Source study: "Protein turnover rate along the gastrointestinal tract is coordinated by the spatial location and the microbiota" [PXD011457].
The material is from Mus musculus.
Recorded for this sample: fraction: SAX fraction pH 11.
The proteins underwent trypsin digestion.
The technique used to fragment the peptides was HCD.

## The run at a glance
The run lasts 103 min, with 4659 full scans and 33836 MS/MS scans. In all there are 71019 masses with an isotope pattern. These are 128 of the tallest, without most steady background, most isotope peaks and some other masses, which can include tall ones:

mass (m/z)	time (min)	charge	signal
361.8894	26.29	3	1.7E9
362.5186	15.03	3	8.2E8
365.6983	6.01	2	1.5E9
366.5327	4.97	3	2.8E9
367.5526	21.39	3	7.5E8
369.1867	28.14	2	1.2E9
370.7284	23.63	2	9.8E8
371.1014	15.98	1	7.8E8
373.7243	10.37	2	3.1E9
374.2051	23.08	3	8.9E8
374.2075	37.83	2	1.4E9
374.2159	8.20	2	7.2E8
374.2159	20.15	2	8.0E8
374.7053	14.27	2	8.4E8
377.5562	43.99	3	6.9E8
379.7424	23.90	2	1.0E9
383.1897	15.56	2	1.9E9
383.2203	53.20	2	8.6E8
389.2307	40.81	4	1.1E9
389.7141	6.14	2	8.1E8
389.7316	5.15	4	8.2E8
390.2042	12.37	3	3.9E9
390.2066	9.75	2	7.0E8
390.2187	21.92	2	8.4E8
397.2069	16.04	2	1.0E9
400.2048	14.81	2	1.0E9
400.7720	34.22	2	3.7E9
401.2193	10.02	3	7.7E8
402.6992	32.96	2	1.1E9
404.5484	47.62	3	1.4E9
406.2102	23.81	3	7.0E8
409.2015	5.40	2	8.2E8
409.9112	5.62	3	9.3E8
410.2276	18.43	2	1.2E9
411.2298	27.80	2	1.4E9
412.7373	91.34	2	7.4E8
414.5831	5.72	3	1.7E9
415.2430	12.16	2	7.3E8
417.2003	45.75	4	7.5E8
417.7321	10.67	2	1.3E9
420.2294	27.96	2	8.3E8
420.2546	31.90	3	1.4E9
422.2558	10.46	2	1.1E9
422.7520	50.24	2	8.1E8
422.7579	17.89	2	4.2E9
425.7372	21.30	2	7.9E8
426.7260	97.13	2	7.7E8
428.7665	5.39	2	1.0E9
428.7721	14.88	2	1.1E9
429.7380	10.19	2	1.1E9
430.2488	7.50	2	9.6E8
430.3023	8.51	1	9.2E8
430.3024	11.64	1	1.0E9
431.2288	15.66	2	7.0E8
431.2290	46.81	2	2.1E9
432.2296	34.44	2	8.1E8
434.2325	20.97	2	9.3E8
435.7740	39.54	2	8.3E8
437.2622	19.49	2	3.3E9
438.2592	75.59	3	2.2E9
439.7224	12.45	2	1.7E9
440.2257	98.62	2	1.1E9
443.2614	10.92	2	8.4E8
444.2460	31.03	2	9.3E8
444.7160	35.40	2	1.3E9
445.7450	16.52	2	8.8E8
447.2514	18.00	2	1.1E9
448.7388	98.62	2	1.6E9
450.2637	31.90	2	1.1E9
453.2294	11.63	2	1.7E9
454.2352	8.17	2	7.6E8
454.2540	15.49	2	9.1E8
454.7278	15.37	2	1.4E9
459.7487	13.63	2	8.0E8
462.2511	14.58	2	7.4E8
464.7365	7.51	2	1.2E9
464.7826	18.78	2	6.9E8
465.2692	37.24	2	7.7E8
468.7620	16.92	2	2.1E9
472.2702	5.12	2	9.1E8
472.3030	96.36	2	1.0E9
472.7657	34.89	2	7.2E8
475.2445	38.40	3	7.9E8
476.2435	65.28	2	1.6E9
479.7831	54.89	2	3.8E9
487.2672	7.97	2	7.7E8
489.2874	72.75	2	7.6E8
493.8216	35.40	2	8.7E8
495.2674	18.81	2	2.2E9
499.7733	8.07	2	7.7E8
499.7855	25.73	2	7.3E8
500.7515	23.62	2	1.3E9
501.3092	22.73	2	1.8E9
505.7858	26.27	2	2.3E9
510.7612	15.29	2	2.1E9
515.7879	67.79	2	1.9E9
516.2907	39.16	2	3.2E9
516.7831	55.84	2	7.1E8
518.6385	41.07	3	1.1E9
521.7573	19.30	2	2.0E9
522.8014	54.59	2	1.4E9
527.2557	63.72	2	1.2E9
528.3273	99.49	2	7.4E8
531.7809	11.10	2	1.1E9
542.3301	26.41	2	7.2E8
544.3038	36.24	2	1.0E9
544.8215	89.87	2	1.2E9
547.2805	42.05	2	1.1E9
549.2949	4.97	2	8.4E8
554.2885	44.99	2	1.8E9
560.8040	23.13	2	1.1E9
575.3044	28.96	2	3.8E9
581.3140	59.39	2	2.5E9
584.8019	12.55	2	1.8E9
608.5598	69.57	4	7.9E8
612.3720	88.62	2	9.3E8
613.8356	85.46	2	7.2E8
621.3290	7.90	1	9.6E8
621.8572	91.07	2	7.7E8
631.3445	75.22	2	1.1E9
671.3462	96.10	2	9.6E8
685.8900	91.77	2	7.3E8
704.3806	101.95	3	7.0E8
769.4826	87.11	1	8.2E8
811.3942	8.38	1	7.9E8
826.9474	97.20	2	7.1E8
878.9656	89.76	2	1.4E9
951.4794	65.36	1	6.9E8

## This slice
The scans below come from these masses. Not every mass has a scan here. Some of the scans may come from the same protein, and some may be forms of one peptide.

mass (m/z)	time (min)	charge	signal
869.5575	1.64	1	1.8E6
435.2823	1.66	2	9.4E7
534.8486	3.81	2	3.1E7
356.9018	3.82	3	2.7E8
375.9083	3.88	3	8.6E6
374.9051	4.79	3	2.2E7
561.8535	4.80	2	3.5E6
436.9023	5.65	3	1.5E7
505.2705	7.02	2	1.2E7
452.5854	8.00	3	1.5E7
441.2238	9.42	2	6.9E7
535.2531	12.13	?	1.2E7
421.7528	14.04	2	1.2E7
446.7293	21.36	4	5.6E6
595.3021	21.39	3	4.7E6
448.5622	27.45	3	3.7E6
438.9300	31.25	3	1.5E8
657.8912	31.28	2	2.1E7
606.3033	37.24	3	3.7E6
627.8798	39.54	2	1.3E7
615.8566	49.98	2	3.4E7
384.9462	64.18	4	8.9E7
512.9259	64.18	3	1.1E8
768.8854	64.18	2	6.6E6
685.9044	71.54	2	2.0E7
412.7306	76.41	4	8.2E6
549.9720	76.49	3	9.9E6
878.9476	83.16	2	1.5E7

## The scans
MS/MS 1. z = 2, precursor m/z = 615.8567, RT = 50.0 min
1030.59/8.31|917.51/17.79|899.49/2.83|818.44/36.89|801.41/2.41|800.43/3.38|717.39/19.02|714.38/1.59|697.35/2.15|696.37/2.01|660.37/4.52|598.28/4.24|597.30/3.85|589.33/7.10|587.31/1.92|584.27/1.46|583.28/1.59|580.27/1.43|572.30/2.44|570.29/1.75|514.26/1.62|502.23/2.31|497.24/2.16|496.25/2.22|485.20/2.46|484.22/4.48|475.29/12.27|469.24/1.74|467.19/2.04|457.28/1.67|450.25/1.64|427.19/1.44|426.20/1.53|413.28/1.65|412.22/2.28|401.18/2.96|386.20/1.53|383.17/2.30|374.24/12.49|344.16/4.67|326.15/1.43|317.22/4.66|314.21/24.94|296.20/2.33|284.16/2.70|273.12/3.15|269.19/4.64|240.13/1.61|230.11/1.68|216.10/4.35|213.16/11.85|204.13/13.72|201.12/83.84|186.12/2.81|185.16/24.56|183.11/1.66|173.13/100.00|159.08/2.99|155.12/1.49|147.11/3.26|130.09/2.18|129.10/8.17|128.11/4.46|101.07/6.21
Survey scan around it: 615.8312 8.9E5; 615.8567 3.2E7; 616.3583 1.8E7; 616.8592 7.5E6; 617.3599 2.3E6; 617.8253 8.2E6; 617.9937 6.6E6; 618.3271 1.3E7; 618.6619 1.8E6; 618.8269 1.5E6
Candidates:
* TVIVTGANTGIGK: 99%
Protein: Retinol dehydrogenase 13 (Rdh13, Q8CEE7)
Peak assignments: a2 at 173.13; b2 at 201.12; y9 at 818.44; b3 at 314.21; internal-VI-CO at 185.16; y8 at 717.39; y10 at 917.51; y2 at 204.13; y4 at 374.24; y5 at 475.29; internal-VI at 213.16; y11 at 1030.59; y1-H2O at 129.10; y6 at 589.33; internal-TGAN at 344.16; y3 at 317.22; y7 at 660.37; internal-NT at 216.10; y9-H2O at 800.43; y1 at 147.11; internal-NTG at 273.12; internal-TG at 159.08; y10-H2O at 899.49; y2-H2O at 186.12; y6-NH3 at 572.30; y9-NH3 at 801.41; b3-H2O at 296.20; y1-NH3 at 130.09; internal-TGA at 230.11; y5-H2O at 457.28; b2-H2O at 183.11; b4 at 413.28; y10-H2O(2+) at 450.25; internal-NTGI at 386.20

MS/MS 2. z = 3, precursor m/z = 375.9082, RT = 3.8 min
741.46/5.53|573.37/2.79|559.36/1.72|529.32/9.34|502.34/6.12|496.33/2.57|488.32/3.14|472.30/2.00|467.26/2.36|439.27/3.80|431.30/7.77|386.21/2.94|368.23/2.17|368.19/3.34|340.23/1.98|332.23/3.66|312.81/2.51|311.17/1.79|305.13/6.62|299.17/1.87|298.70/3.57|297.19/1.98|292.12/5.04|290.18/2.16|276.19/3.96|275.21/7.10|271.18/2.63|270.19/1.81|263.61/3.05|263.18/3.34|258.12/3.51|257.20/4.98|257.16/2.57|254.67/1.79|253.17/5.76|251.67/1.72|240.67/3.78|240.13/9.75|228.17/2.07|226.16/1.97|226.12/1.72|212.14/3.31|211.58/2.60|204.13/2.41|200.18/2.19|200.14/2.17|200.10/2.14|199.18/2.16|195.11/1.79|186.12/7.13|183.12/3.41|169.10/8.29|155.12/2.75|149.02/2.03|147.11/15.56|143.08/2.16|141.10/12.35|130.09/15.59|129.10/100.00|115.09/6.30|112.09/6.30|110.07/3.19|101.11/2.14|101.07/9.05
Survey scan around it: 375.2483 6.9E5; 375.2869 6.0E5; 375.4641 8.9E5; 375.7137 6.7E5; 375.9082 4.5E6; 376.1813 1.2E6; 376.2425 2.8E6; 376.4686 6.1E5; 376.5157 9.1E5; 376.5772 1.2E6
Candidates:
* (cam)-AKKPAAAGVKK: 50%
* AK(cam)KPAAAGVKK: 15%
* AKK(cam)PAAAGVKK: 5%
* something else: 30%
Protein: Histone H1.5 (H1-5, P43276), if the peptide is right
Peak assignments for the first candidate: y1-H2O at 129.10; y1-NH3 at 130.09; y1 at 147.11; b2-NH3 at 240.13; a1 at 101.07; y4 at 431.30; y2 at 275.21; y5 at 502.34; y8 at 741.46; y2-H2O at 257.20; internal-PAAAG at 368.19; y6 at 573.37; b2 at 257.16; internal-PAAAGV at 467.26; b3-NH3 at 368.23; imm. K at 101.11; internal-AAG at 200.10; internal-KPA at 297.19; internal-AAGV at 299.17; internal-PAAA at 311.17; y5(2+) at 251.67

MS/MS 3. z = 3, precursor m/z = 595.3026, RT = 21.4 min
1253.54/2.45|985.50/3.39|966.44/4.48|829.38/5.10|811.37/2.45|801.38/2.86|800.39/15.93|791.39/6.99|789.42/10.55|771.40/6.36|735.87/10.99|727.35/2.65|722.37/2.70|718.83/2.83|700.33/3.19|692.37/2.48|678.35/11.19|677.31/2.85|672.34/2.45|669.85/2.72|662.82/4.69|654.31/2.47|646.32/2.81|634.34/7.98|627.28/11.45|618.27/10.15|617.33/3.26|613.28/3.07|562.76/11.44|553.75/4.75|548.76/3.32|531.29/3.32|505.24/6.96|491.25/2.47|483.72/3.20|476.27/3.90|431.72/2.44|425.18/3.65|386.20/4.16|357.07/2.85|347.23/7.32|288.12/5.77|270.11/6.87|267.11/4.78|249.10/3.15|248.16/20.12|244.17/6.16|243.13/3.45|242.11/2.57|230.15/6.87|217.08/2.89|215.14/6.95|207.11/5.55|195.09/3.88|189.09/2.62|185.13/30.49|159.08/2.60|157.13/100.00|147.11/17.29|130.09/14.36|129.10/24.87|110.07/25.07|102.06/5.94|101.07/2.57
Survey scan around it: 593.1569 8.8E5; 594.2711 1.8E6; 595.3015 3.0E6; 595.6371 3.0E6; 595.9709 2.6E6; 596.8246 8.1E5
Candidates:
* ALEDGGQRSVHGTEVTK: 99%
Protein: Zinc finger protein 638 (Znf638, Q61464)
Peak assignments: a2 at 157.13; b2 at 185.13; imm. H at 110.07; y1-H2O at 129.10; y2 at 248.16; y1 at 147.11; y15(2+) at 800.39; y1-NH3 at 130.09; y13(2+) at 678.35; y14(2+) at 735.87; y6 at 634.34; y3 at 347.23; y15-H2O(2+) at 791.39; internal-LE-CO at 215.14; y2-H2O at 230.15; internal-GTE-H2O at 270.11; y7 at 771.40; imm. E at 102.06; internal-GTE at 288.12; y7(2+) at 386.20; y4 at 476.27; internal-HG at 195.09; internal-HGTE at 425.18; internal-LE at 243.13; y13-NH3(2+) at 669.85; y14-NH3(2+) at 727.35; internal-GT at 159.08; imm. Q at 101.07

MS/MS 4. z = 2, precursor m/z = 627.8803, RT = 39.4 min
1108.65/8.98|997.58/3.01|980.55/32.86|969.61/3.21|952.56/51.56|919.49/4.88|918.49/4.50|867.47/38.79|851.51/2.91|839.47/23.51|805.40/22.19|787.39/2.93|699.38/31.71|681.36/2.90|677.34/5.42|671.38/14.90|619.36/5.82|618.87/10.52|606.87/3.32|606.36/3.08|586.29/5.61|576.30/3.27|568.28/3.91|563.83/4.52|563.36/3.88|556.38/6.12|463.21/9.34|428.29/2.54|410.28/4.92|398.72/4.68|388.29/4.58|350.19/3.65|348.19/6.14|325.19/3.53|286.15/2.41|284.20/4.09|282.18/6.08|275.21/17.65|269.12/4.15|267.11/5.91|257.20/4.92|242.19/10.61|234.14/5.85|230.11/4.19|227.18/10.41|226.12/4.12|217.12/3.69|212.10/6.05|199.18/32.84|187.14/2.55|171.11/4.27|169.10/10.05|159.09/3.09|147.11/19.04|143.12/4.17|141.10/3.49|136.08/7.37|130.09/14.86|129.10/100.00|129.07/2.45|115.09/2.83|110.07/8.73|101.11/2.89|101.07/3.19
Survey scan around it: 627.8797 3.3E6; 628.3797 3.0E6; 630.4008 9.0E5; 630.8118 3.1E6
Candidates:
* ERGGVSLPALKK: 99%
Protein: Histone H1.5 (H1-5, P43276)
Peak assignments: y1-H2O at 129.10; a10 at 952.56; b9 at 867.47; b10 at 980.55; b7 at 699.38; a9 at 839.47; y1 at 147.11; y2 at 275.21; a7 at 671.38; y1-NH3 at 130.09; precursor-H2O(2+) at 618.87; b11 at 1108.65; y5 at 556.38; internal-LPA at 282.18; precursor-NH3(2+) at 619.36; b6 at 586.29; internal-PALK at 410.28; y2-H2O at 257.20; b8(2+) at 398.72; y3 at 388.29; b2-NH3 at 269.12; b6-H2O at 568.28; y11(2+) at 563.36; b7(2+) at 350.19; y10 at 969.61; b7-H2O at 681.36; imm. K at 101.11; y8(2+) at 428.29; b2 at 286.15

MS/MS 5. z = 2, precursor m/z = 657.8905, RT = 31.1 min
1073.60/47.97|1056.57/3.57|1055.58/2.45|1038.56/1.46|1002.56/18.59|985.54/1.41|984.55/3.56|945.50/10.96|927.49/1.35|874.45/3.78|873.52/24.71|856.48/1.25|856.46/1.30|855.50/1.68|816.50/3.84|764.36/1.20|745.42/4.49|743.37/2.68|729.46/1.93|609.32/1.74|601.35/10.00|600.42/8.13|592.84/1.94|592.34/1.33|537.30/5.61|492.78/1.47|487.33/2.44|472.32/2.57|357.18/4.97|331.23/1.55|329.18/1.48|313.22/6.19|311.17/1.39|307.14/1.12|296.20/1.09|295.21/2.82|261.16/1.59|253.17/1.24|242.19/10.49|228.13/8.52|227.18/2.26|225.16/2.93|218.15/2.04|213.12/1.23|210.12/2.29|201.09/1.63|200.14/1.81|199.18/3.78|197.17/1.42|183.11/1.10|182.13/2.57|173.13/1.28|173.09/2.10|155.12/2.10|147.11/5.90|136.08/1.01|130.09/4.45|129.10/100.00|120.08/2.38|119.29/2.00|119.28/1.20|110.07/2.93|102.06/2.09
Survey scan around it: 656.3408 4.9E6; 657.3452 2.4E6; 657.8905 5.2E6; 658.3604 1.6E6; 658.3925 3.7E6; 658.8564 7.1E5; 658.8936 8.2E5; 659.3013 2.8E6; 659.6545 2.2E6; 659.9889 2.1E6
Candidates:
* LKAEGSEIRLAK: 99%
Protein: Protein disulfide-isomerase (P4hb, P09103)
Peak assignments: y1-H2O at 129.10; y10 at 1073.60; y8 at 873.52; y9 at 1002.56; b2 at 242.19; y11(2+) at 601.35; y5 at 600.42; b3 at 313.22; y1 at 147.11; y10(2+) at 537.30; y1-NH3 at 130.09; y7 at 816.50; y10-NH3 at 1056.57; b9 at 984.55; b2-NH3 at 225.16; b3-H2O at 295.21; y10-H2O at 1055.58; y4 at 487.33; internal-AE-CO at 173.09; imm. E at 102.06; y2 at 218.15; y11-NH3(2+) at 592.84; y6 at 729.46; y2-H2O at 200.14; y8-H2O at 855.50; internal-AE at 201.09; y3 at 331.23; internal-KAE at 329.18; b9(2+) at 492.78; y9-NH3 at 985.54; internal-KAE-H2O at 311.17; y11-H2O(2+) at 592.34; y8-NH3 at 856.48; b3-NH3 at 296.20

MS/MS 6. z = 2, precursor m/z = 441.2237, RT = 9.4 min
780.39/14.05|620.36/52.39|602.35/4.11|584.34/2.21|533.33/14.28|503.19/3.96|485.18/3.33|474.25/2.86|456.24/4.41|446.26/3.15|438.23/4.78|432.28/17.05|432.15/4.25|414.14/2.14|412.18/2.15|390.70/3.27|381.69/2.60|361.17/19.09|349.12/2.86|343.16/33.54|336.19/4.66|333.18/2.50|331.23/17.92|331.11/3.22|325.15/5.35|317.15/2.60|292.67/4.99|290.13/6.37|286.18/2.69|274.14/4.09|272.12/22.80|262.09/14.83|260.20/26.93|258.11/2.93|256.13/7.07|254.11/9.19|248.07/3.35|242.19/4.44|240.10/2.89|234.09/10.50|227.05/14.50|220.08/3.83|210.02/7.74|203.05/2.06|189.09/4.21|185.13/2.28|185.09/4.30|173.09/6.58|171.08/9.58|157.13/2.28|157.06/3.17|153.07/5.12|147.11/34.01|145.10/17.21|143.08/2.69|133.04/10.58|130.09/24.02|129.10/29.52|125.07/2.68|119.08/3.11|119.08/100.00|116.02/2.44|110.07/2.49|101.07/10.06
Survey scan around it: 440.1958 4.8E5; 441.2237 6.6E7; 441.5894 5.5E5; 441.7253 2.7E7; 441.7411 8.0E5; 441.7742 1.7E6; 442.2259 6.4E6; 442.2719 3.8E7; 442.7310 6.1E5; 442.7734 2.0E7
Candidates:
* TC(cam)STTALK: 99%
Protein: Heterochromatin protein 1-binding protein 3 (Hp1bp3, Q3TEA8)
Peak assignments: y6 at 620.36; y1 at 147.11; y1-H2O at 129.10; y2 at 260.20; y1-NH3 at 130.09; internal-STT-H2O at 272.12; internal-STTA at 361.17; y3 at 331.23; y4 at 432.28; b2 at 262.09; y5 at 533.33; y7 at 780.39; imm. C(cam) at 133.04; a2 at 234.09; internal-TTA-H2O at 256.13; internal-STT at 290.13; y2-H2O at 242.19; b4-H2O at 432.15; y6-H2O at 602.35; internal-TTA at 274.14; y7(2+) at 390.70; b3-H2O at 331.11; b3 at 349.12; internal-TAL at 286.18; y7-H2O(2+) at 381.69

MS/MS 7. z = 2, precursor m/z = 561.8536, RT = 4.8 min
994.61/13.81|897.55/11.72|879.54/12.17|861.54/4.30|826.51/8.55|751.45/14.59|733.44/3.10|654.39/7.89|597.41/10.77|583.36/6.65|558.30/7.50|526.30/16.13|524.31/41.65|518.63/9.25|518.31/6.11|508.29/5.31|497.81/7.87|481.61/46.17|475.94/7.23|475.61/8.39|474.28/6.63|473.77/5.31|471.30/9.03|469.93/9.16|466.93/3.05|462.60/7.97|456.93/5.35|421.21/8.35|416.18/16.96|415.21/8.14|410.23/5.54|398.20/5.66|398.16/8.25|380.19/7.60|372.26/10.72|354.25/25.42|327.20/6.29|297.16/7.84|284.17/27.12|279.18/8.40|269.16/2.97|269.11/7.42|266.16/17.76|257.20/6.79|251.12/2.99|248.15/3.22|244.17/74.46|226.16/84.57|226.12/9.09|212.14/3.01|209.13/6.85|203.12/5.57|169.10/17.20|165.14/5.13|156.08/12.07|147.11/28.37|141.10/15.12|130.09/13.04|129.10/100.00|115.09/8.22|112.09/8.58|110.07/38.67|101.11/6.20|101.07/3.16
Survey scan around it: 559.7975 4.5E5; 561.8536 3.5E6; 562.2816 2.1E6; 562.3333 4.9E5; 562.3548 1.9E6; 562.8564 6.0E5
Candidates:
* KPAGATPKKPK: 99%
Protein: Histone H1.5 (H1-5, P43276)
Peak assignments: y1-H2O at 129.10; b2 at 226.16; y2 at 244.17; y1 at 147.11; y3-H2O at 354.25; b6 at 526.30; b8 at 751.45; y10 at 994.61; y1-NH3 at 130.09; b9 at 879.54; y9 at 897.55; y5 at 597.41; y3 at 372.26; internal-PAG at 226.12; y8 at 826.51; b3-H2O at 279.18; y10(2+) at 497.81; internal-PAGA at 297.16; b2-NH3 at 209.13; internal-TPK at 327.20; a1 at 101.11; internal-PAGAT at 398.20; b6-H2O at 508.29; b9-H2O at 861.54; b8-H2O at 733.44

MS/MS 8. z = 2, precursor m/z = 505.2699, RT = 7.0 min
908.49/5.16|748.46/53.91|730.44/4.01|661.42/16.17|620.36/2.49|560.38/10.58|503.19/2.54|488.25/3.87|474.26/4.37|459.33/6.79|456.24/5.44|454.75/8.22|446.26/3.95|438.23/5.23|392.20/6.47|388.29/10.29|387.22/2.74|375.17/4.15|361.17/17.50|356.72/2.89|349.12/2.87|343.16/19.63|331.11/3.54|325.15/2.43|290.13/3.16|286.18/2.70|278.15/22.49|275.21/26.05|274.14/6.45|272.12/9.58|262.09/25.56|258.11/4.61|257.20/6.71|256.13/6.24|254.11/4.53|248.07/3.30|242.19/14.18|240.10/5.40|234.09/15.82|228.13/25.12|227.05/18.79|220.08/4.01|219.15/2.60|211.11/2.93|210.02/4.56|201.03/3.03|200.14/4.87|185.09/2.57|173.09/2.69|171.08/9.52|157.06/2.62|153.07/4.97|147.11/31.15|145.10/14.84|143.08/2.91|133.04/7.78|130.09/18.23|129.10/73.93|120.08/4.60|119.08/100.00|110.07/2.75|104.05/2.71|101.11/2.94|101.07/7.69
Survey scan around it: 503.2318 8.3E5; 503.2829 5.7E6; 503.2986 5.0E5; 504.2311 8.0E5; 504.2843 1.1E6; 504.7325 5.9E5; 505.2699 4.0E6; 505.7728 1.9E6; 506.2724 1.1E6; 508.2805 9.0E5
Relative to scan 6, the neutral mass is about 128.09 Da heavier. The peaks in common include that scan's b2, b3 and y1. Shifted by that mass: scan 6's y2 to 388.29 (y3 here), y3 to 459.33 (y4 here), y4 to 560.38 (y5 here), y5 to 661.42 (y6 here), y6 to 748.46 (y7 here).
Candidates:
* TC(cam)STTALKK: 99%
Protein: Heterochromatin protein 1-binding protein 3 (Hp1bp3, Q3TEA8)
Peak assignments: y1-H2O at 129.10; y7 at 748.46; y1 at 147.11; y2 at 275.21; b2 at 262.09; y1-NH3 at 130.09; internal-STTA at 361.17; y6 at 661.42; a2 at 234.09; y5 at 560.38; y3 at 388.29; internal-STT-H2O at 272.12; y8(2+) at 454.75; imm. C(cam) at 133.04; y4 at 459.33; y2-H2O at 257.20; internal-TTA at 274.14; internal-TTA-H2O at 256.13; y8 at 908.49; y7-H2O at 730.44; b3-H2O at 331.11; internal-STT at 290.13; imm. K at 101.11; b3 at 349.12; internal-TTAL at 387.22; internal-TAL at 286.18

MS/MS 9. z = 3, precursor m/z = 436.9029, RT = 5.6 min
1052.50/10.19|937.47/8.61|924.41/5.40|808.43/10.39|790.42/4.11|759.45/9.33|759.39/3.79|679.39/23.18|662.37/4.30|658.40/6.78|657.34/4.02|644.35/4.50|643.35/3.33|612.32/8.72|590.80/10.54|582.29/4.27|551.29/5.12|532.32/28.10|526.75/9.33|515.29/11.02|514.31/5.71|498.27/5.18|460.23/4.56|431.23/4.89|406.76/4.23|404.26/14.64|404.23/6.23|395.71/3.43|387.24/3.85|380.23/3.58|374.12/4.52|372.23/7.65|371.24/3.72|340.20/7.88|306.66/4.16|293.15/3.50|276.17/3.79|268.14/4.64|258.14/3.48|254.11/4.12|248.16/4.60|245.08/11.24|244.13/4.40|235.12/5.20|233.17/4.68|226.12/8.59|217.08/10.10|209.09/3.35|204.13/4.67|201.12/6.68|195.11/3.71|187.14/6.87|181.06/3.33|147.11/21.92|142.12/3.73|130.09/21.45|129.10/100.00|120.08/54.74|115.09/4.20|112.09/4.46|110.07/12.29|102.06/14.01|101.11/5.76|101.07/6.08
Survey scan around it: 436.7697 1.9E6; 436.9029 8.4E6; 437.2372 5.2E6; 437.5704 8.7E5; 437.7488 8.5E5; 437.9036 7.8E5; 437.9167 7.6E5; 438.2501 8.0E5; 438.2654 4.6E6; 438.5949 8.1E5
Candidates:
* KKDFQIC(cam)ELK: 75%
* something else: 25%
Peak assignments: b2(2+) at 129.10; imm. F at 120.08; y1 at 147.11; y1-NH3 at 130.09; imm. E at 102.06; y9(2+) at 590.80; y8 at 1052.50; y8(2+) at 526.75; y7 at 937.47; b3 at 372.23; imm. Q at 101.07; a1 at 101.11; precursor-NH3(3+) at 431.23; y7-H2O(2+) at 460.23; y5-H2O at 644.35; internal-KD at 244.13; y9-NH3(2+) at 582.29; y6 at 790.42; y6(2+) at 395.71

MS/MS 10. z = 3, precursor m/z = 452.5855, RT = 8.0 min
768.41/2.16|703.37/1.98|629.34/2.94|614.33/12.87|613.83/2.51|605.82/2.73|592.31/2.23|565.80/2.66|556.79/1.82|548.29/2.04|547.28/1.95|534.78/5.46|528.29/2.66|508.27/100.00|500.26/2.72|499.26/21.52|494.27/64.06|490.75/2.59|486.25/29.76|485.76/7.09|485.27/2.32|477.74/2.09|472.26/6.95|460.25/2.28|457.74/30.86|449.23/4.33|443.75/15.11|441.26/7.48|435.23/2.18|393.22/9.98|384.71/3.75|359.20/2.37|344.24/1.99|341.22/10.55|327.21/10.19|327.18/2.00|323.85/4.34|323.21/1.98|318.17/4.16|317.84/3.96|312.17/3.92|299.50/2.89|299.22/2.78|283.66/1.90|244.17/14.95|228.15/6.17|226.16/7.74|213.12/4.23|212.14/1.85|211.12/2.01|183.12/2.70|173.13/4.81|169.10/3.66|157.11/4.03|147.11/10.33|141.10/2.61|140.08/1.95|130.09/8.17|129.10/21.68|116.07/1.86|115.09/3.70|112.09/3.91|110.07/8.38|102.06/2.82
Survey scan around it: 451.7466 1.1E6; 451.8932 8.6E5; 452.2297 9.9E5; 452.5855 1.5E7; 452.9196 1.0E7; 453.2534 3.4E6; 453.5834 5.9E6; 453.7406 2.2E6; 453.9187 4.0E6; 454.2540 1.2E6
Candidates:
* RAVNSTRETPPK: 99%
Protein: Heterochromatin protein 1-binding protein 3 (Hp1bp3, Q3TEA8)
Peak assignments: b9(2+) at 508.27; b8(2+) at 457.74; y1-H2O at 129.10; b9-H2O(2+) at 499.26; y2 at 244.17; y3 at 341.22; y1 at 147.11; b3 at 327.21; b7(2+) at 393.22; y1-NH3 at 130.09; y2-H2O at 226.16; b4 at 441.26; b2 at 228.15; b8-NH3(2+) at 449.23; y4-NH3(2+) at 213.12; imm. R-NH3 at 112.09; b7-NH3(2+) at 384.71; b6 at 629.34; imm. E at 102.06; a3 at 299.22; b5 at 528.29; b7-NH3 at 768.41; b2-NH3 at 211.12; y3-H2O at 323.21; b10(2+) at 556.79

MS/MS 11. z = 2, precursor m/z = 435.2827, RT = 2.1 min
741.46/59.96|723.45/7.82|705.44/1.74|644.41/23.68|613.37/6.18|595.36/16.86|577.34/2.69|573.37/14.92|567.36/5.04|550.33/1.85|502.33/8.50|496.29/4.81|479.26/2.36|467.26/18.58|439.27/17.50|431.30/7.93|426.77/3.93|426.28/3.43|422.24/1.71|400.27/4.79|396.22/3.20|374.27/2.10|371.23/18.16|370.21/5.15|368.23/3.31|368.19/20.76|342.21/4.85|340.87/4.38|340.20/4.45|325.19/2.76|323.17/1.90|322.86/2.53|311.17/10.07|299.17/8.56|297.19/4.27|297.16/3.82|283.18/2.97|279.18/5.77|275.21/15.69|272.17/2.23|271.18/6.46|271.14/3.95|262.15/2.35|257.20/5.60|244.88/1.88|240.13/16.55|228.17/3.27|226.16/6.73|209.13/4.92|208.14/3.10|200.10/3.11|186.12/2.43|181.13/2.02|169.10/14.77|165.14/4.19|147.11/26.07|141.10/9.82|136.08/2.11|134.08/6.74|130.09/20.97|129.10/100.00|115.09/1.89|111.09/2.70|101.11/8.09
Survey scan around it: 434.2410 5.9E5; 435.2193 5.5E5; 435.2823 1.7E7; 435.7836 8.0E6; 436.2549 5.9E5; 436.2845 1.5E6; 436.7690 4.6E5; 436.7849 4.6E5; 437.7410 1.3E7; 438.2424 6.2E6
Candidates:
* KPAAAGVKK: 99%
Protein: Histone H1.5 (H1-5, P43276)
Peak assignments: y1-H2O at 129.10; y8 at 741.46; y1 at 147.11; y7 at 644.41; y1-NH3 at 130.09; internal-PAAAG at 368.19; internal-PAAAGV at 467.26; y8(2+) at 371.23; b5 at 439.27; b7 at 595.36; b6-NH3(2+) at 240.13; y2 at 275.21; y6 at 573.37; internal-PA at 169.10; internal-PAAA at 311.17; internal-PA-CO at 141.10; internal-AAGV at 299.17; y5 at 502.33; a1 at 101.11; y4 at 431.30; b8 at 723.45; b2 at 226.16; b3-H2O at 279.18; y2-H2O at 257.20; a7 at 567.36; b2-NH3 at 209.13; b6 at 496.29; b3 at 297.19; internal-AAAG at 271.14; precursor-NH3(2+) at 426.77; precursor-H2O(2+) at 426.28; b4 at 368.23; internal-VK at 228.17; internal-AAG at 200.10; b2-H2O at 208.14; b7-H2O at 577.34; b6-NH3 at 479.26; y3 at 374.27; b8-H2O at 705.44; b5-NH3 at 422.24

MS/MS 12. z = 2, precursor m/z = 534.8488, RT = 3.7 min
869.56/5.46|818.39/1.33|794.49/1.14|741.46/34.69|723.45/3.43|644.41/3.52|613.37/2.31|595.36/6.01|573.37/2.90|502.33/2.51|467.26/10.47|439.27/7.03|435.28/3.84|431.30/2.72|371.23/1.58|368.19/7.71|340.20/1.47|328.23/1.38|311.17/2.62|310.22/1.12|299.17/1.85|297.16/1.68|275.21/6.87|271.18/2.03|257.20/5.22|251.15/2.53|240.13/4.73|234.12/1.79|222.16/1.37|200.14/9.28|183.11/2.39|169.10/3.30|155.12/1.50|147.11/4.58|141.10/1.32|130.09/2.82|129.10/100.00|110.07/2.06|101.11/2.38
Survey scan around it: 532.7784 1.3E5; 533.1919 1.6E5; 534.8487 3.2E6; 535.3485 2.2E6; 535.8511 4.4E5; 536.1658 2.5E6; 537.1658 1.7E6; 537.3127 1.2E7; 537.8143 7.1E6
Compared with scan 11, the neutral mass is about 199.13 Da heavier. Recurring here: that scan's y1, y2, y4, y5, y6, y7, y8 and y8(2+). Moved by the same mass: that scan's b7 to 794.49 (b9 here).
Candidates:
* AKKPAAAGVKK: 99%
Protein: Histone H1.5 (H1-5, P43276)
Peak assignments: y1-H2O at 129.10; y8 at 741.46; internal-PAAAGV at 467.26; b2 at 200.14; internal-PAAAG at 368.19; y2 at 275.21; y9 at 869.56; y2-H2O at 257.20; internal-PAA at 240.13; y1 at 147.11; y9(2+) at 435.28; y7 at 644.41; y6 at 573.37; y1-NH3 at 130.09; y4 at 431.30; internal-PAAA at 311.17; y5 at 502.33; b2-NH3 at 183.11; imm. K at 101.11; internal-AAGV at 299.17; y8(2+) at 371.23; b3 at 328.23; b9 at 794.49; b3-H2O at 310.22

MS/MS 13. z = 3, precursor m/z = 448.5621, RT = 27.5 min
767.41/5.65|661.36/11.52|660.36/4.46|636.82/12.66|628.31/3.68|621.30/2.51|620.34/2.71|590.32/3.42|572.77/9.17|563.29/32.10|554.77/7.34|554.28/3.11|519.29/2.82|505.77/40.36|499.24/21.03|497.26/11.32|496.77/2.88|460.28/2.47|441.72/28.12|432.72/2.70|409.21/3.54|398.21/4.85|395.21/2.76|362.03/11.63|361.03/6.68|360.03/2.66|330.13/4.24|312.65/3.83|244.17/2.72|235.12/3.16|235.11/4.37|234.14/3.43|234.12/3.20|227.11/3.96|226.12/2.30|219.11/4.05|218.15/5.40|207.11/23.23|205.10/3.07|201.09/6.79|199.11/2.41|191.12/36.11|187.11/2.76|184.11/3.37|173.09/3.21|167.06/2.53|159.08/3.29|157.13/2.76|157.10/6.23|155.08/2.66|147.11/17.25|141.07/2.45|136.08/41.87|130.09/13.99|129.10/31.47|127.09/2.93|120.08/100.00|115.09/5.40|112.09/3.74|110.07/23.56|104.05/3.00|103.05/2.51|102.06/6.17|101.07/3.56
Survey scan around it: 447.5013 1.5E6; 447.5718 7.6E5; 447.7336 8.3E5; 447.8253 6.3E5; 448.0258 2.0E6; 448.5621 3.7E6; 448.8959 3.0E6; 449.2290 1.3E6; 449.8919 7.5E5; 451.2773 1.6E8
Candidates:
* AFDSRFTERSK: 99%
Protein: Protein HIRA (Hira, Q61666)
Peak assignments: imm. F at 120.08; y8(2+) at 505.77; a2 at 191.12; y9(2+) at 563.29; y1-H2O at 129.10; y1 at 147.11; y1-NH3 at 130.09; y10(2+) at 636.82; y8-NH3(2+) at 497.26; y9-NH3(2+) at 554.77; imm. E at 102.06; y6 at 767.41; b2 at 219.11; imm. R-NH3 at 112.09; y10-NH3(2+) at 628.31; y2 at 234.14; y9-H2O(2+) at 554.28; y8-H2O(2+) at 496.77; y4 at 519.29; y5 at 620.34

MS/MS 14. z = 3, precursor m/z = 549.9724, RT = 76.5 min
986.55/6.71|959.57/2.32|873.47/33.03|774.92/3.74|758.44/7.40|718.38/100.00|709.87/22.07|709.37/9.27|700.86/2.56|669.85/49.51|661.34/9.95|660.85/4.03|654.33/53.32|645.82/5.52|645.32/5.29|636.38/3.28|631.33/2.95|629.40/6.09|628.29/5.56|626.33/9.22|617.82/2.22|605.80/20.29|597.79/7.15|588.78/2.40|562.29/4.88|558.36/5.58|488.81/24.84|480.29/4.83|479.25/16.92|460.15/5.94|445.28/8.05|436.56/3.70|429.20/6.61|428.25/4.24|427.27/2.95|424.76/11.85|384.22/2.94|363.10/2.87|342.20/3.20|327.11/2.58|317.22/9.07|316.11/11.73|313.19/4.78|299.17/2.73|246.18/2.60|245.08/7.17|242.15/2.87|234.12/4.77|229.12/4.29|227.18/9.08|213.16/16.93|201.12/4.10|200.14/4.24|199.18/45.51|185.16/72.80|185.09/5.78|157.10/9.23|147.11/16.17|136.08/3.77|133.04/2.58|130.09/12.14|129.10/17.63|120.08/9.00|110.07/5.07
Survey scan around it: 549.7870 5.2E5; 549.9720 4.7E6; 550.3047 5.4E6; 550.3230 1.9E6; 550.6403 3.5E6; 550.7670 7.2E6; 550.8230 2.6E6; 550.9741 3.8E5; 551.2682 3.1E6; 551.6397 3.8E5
Candidates:
* VLPSC(cam)DLARRYGLK: 99%
Protein: Dehydrogenase/reductase SDR family member 1 (Dhrs1, Q99L04)
Peak assignments: y12(2+) at 718.38; a2 at 185.16; y11(2+) at 669.85; y8(2+) at 488.81; y12-NH3(2+) at 709.87; y1-H2O at 129.10; b2 at 213.16; y12(3+) at 479.25; y1 at 147.11; y1-NH3 at 130.09; y11-NH3(2+) at 661.34; y12-H2O(2+) at 709.37; internal-PS-CO at 157.10; y10(2+) at 626.33; y3 at 317.22; internal-PSC(cam)D at 460.15; internal-PS at 185.09; internal-DL at 229.12; internal-DL-CO at 201.12; y11-H2O(2+) at 660.85; imm. Y at 136.08; y13(2+) at 774.92; y5 at 636.38; internal-SC(cam)D at 363.10; imm. C(cam) at 133.04; y8-NH3 at 959.57; y10-NH3(2+) at 617.82

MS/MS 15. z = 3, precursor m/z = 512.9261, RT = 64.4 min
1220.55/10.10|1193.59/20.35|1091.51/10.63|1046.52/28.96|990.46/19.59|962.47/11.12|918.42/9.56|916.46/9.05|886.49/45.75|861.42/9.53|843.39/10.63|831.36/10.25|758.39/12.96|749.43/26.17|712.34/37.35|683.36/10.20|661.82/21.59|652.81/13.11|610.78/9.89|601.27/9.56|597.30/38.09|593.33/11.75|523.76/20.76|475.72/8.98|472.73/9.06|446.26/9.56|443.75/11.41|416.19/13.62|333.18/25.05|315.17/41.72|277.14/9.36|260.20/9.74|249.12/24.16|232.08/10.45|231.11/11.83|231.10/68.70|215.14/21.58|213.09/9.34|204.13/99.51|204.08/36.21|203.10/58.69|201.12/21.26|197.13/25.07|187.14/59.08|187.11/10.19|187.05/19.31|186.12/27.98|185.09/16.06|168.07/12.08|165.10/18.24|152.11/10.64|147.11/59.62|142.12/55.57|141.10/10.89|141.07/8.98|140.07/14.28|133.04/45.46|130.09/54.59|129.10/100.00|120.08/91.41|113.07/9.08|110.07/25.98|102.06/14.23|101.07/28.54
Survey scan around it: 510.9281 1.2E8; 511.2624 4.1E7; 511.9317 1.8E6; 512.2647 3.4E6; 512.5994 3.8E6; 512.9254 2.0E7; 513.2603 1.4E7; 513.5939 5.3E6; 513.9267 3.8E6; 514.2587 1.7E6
Candidates:
* ITEFC(cam)HRFLEGK: 99%
Protein: Protein disulfide-isomerase (P4hb, P09103)
Peak assignments: y1-H2O at 129.10; y2 at 204.13; imm. F at 120.08; internal-TE at 231.10; y1 at 147.11; a2 at 187.14; internal-TE-CO at 203.10; y1-NH3 at 130.09; y7 at 886.49; imm. C(cam) at 133.04; y3-H2O at 315.17; y9(2+) at 597.30; y11(2+) at 712.34; y8 at 1046.52; y2-H2O at 186.12; y6 at 749.43; imm. H at 110.07; b2-H2O at 197.13; y3 at 333.18; y10(2+) at 661.82; b2 at 215.14; y8(2+) at 523.76; y9 at 1193.59; imm. E at 102.06; y10-H2O(2+) at 652.81; y5 at 593.33; y7(2+) at 443.75; b8 at 1091.51; y2-NH3 at 187.11; y4 at 446.26; internal-FC(cam)HR at 601.27; internal-TE-H2O at 213.09

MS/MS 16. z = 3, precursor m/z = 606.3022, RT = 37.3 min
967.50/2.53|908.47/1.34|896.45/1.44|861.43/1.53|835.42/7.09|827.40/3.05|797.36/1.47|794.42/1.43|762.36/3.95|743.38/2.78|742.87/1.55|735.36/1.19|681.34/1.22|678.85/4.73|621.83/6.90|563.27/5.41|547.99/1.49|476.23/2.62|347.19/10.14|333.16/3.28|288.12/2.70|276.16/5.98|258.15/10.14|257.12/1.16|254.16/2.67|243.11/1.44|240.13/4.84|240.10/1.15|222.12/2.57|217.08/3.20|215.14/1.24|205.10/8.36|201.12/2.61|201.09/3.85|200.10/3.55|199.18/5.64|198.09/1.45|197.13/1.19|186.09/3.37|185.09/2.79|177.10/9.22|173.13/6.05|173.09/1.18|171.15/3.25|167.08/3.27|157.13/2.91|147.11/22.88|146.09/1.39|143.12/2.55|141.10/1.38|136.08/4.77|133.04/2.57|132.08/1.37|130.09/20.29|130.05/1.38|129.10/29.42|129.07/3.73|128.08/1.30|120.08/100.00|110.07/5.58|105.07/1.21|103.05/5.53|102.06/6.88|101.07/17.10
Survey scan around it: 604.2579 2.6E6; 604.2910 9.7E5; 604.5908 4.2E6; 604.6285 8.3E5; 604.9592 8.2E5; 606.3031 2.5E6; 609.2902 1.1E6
Candidates:
* FGQQNPRQVAQSEAEK: 99%
Protein: Zinc finger CCCH domain-containing protein 15 (Zc3h15, Q3TIV5)
Peak assignments: imm. F at 120.08; y1-H2O at 129.10; y1 at 147.11; y1-NH3 at 130.09; imm. Q at 101.07; y2-H2O at 258.15; y3 at 347.19; a2 at 177.10; b2 at 205.10; y15(2+) at 835.42; y11(2+) at 621.83; imm. E at 102.06; y2 at 276.16; y5 at 563.27; y12(2+) at 678.85; y7 at 762.36; internal-EA at 201.09; internal-AQ at 200.10; internal-GQ at 186.09; b3 at 333.16; internal-SE at 217.08; y13(2+) M+1 at 743.38; internal-SEA at 288.12; internal-PR at 254.16; y4 at 476.23; y13(2+) at 742.87; y8 at 861.43; internal-QN at 243.11; internal-EA-CO at 173.09; internal-QQ at 257.12

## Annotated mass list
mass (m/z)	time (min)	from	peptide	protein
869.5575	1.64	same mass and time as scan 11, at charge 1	KPAAAGVKK	H1-5
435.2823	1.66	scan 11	KPAAAGVKK	H1-5
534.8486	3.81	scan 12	AKKPAAAGVKK	H1-5
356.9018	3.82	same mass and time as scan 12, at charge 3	AKKPAAAGVKK	H1-5
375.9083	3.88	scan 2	(cam)-AKKPAAAGVKK (only a guess)	H1-5, if the peptide is right
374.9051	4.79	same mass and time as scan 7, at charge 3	KPAGATPKKPK	H1-5
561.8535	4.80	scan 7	KPAGATPKKPK	H1-5
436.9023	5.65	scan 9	KKDFQIC(cam)ELK (uncertain)	-
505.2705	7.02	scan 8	TC(cam)STTALKK	Hp1bp3
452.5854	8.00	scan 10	RAVNSTRETPPK	Hp1bp3
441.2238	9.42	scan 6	TC(cam)STTALK	Hp1bp3
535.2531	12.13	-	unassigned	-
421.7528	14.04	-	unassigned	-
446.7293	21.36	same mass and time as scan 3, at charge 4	ALEDGGQRSVHGTEVTK	Znf638
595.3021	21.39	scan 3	ALEDGGQRSVHGTEVTK	Znf638
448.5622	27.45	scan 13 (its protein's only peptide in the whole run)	AFDSRFTERSK	Hira (rests on one peptide)
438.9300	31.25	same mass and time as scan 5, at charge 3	LKAEGSEIRLAK	P4hb
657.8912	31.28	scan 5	LKAEGSEIRLAK	P4hb
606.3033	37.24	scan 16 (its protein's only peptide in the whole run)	FGQQNPRQVAQSEAEK	Zc3h15 (rests on one peptide)
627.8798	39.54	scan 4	ERGGVSLPALKK	H1-5
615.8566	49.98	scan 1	TVIVTGANTGIGK	Rdh13
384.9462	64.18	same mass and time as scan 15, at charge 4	ITEFC(cam)HRFLEGK	P4hb
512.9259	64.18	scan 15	ITEFC(cam)HRFLEGK	P4hb
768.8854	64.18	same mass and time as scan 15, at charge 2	ITEFC(cam)HRFLEGK	P4hb
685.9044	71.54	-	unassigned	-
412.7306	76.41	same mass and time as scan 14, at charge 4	VLPSC(cam)DLARRYGLK	Dhrs1
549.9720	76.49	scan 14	VLPSC(cam)DLARRYGLK	Dhrs1
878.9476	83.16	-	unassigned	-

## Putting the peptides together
- Scans 4, 7, 11 and 12: 4 peptides of Histone H1.5 (H1-5, P43276). These scans cover residues 53-64, 130-140 and 156-166 of its 223 residues. Scan 2 may belong here too.
- Scans 5 and 15: 2 peptides of Protein disulfide-isomerase (P4hb, P09103). These scans cover residues 72-83 and 341-352 of its 509 residues.
- Scans 6, 8 and 10: 3 peptides of Heterochromatin protein 1-binding protein 3 (Hp1bp3, Q3TEA8). These scans cover residues 43-54 and 358-366 of its 554 residues.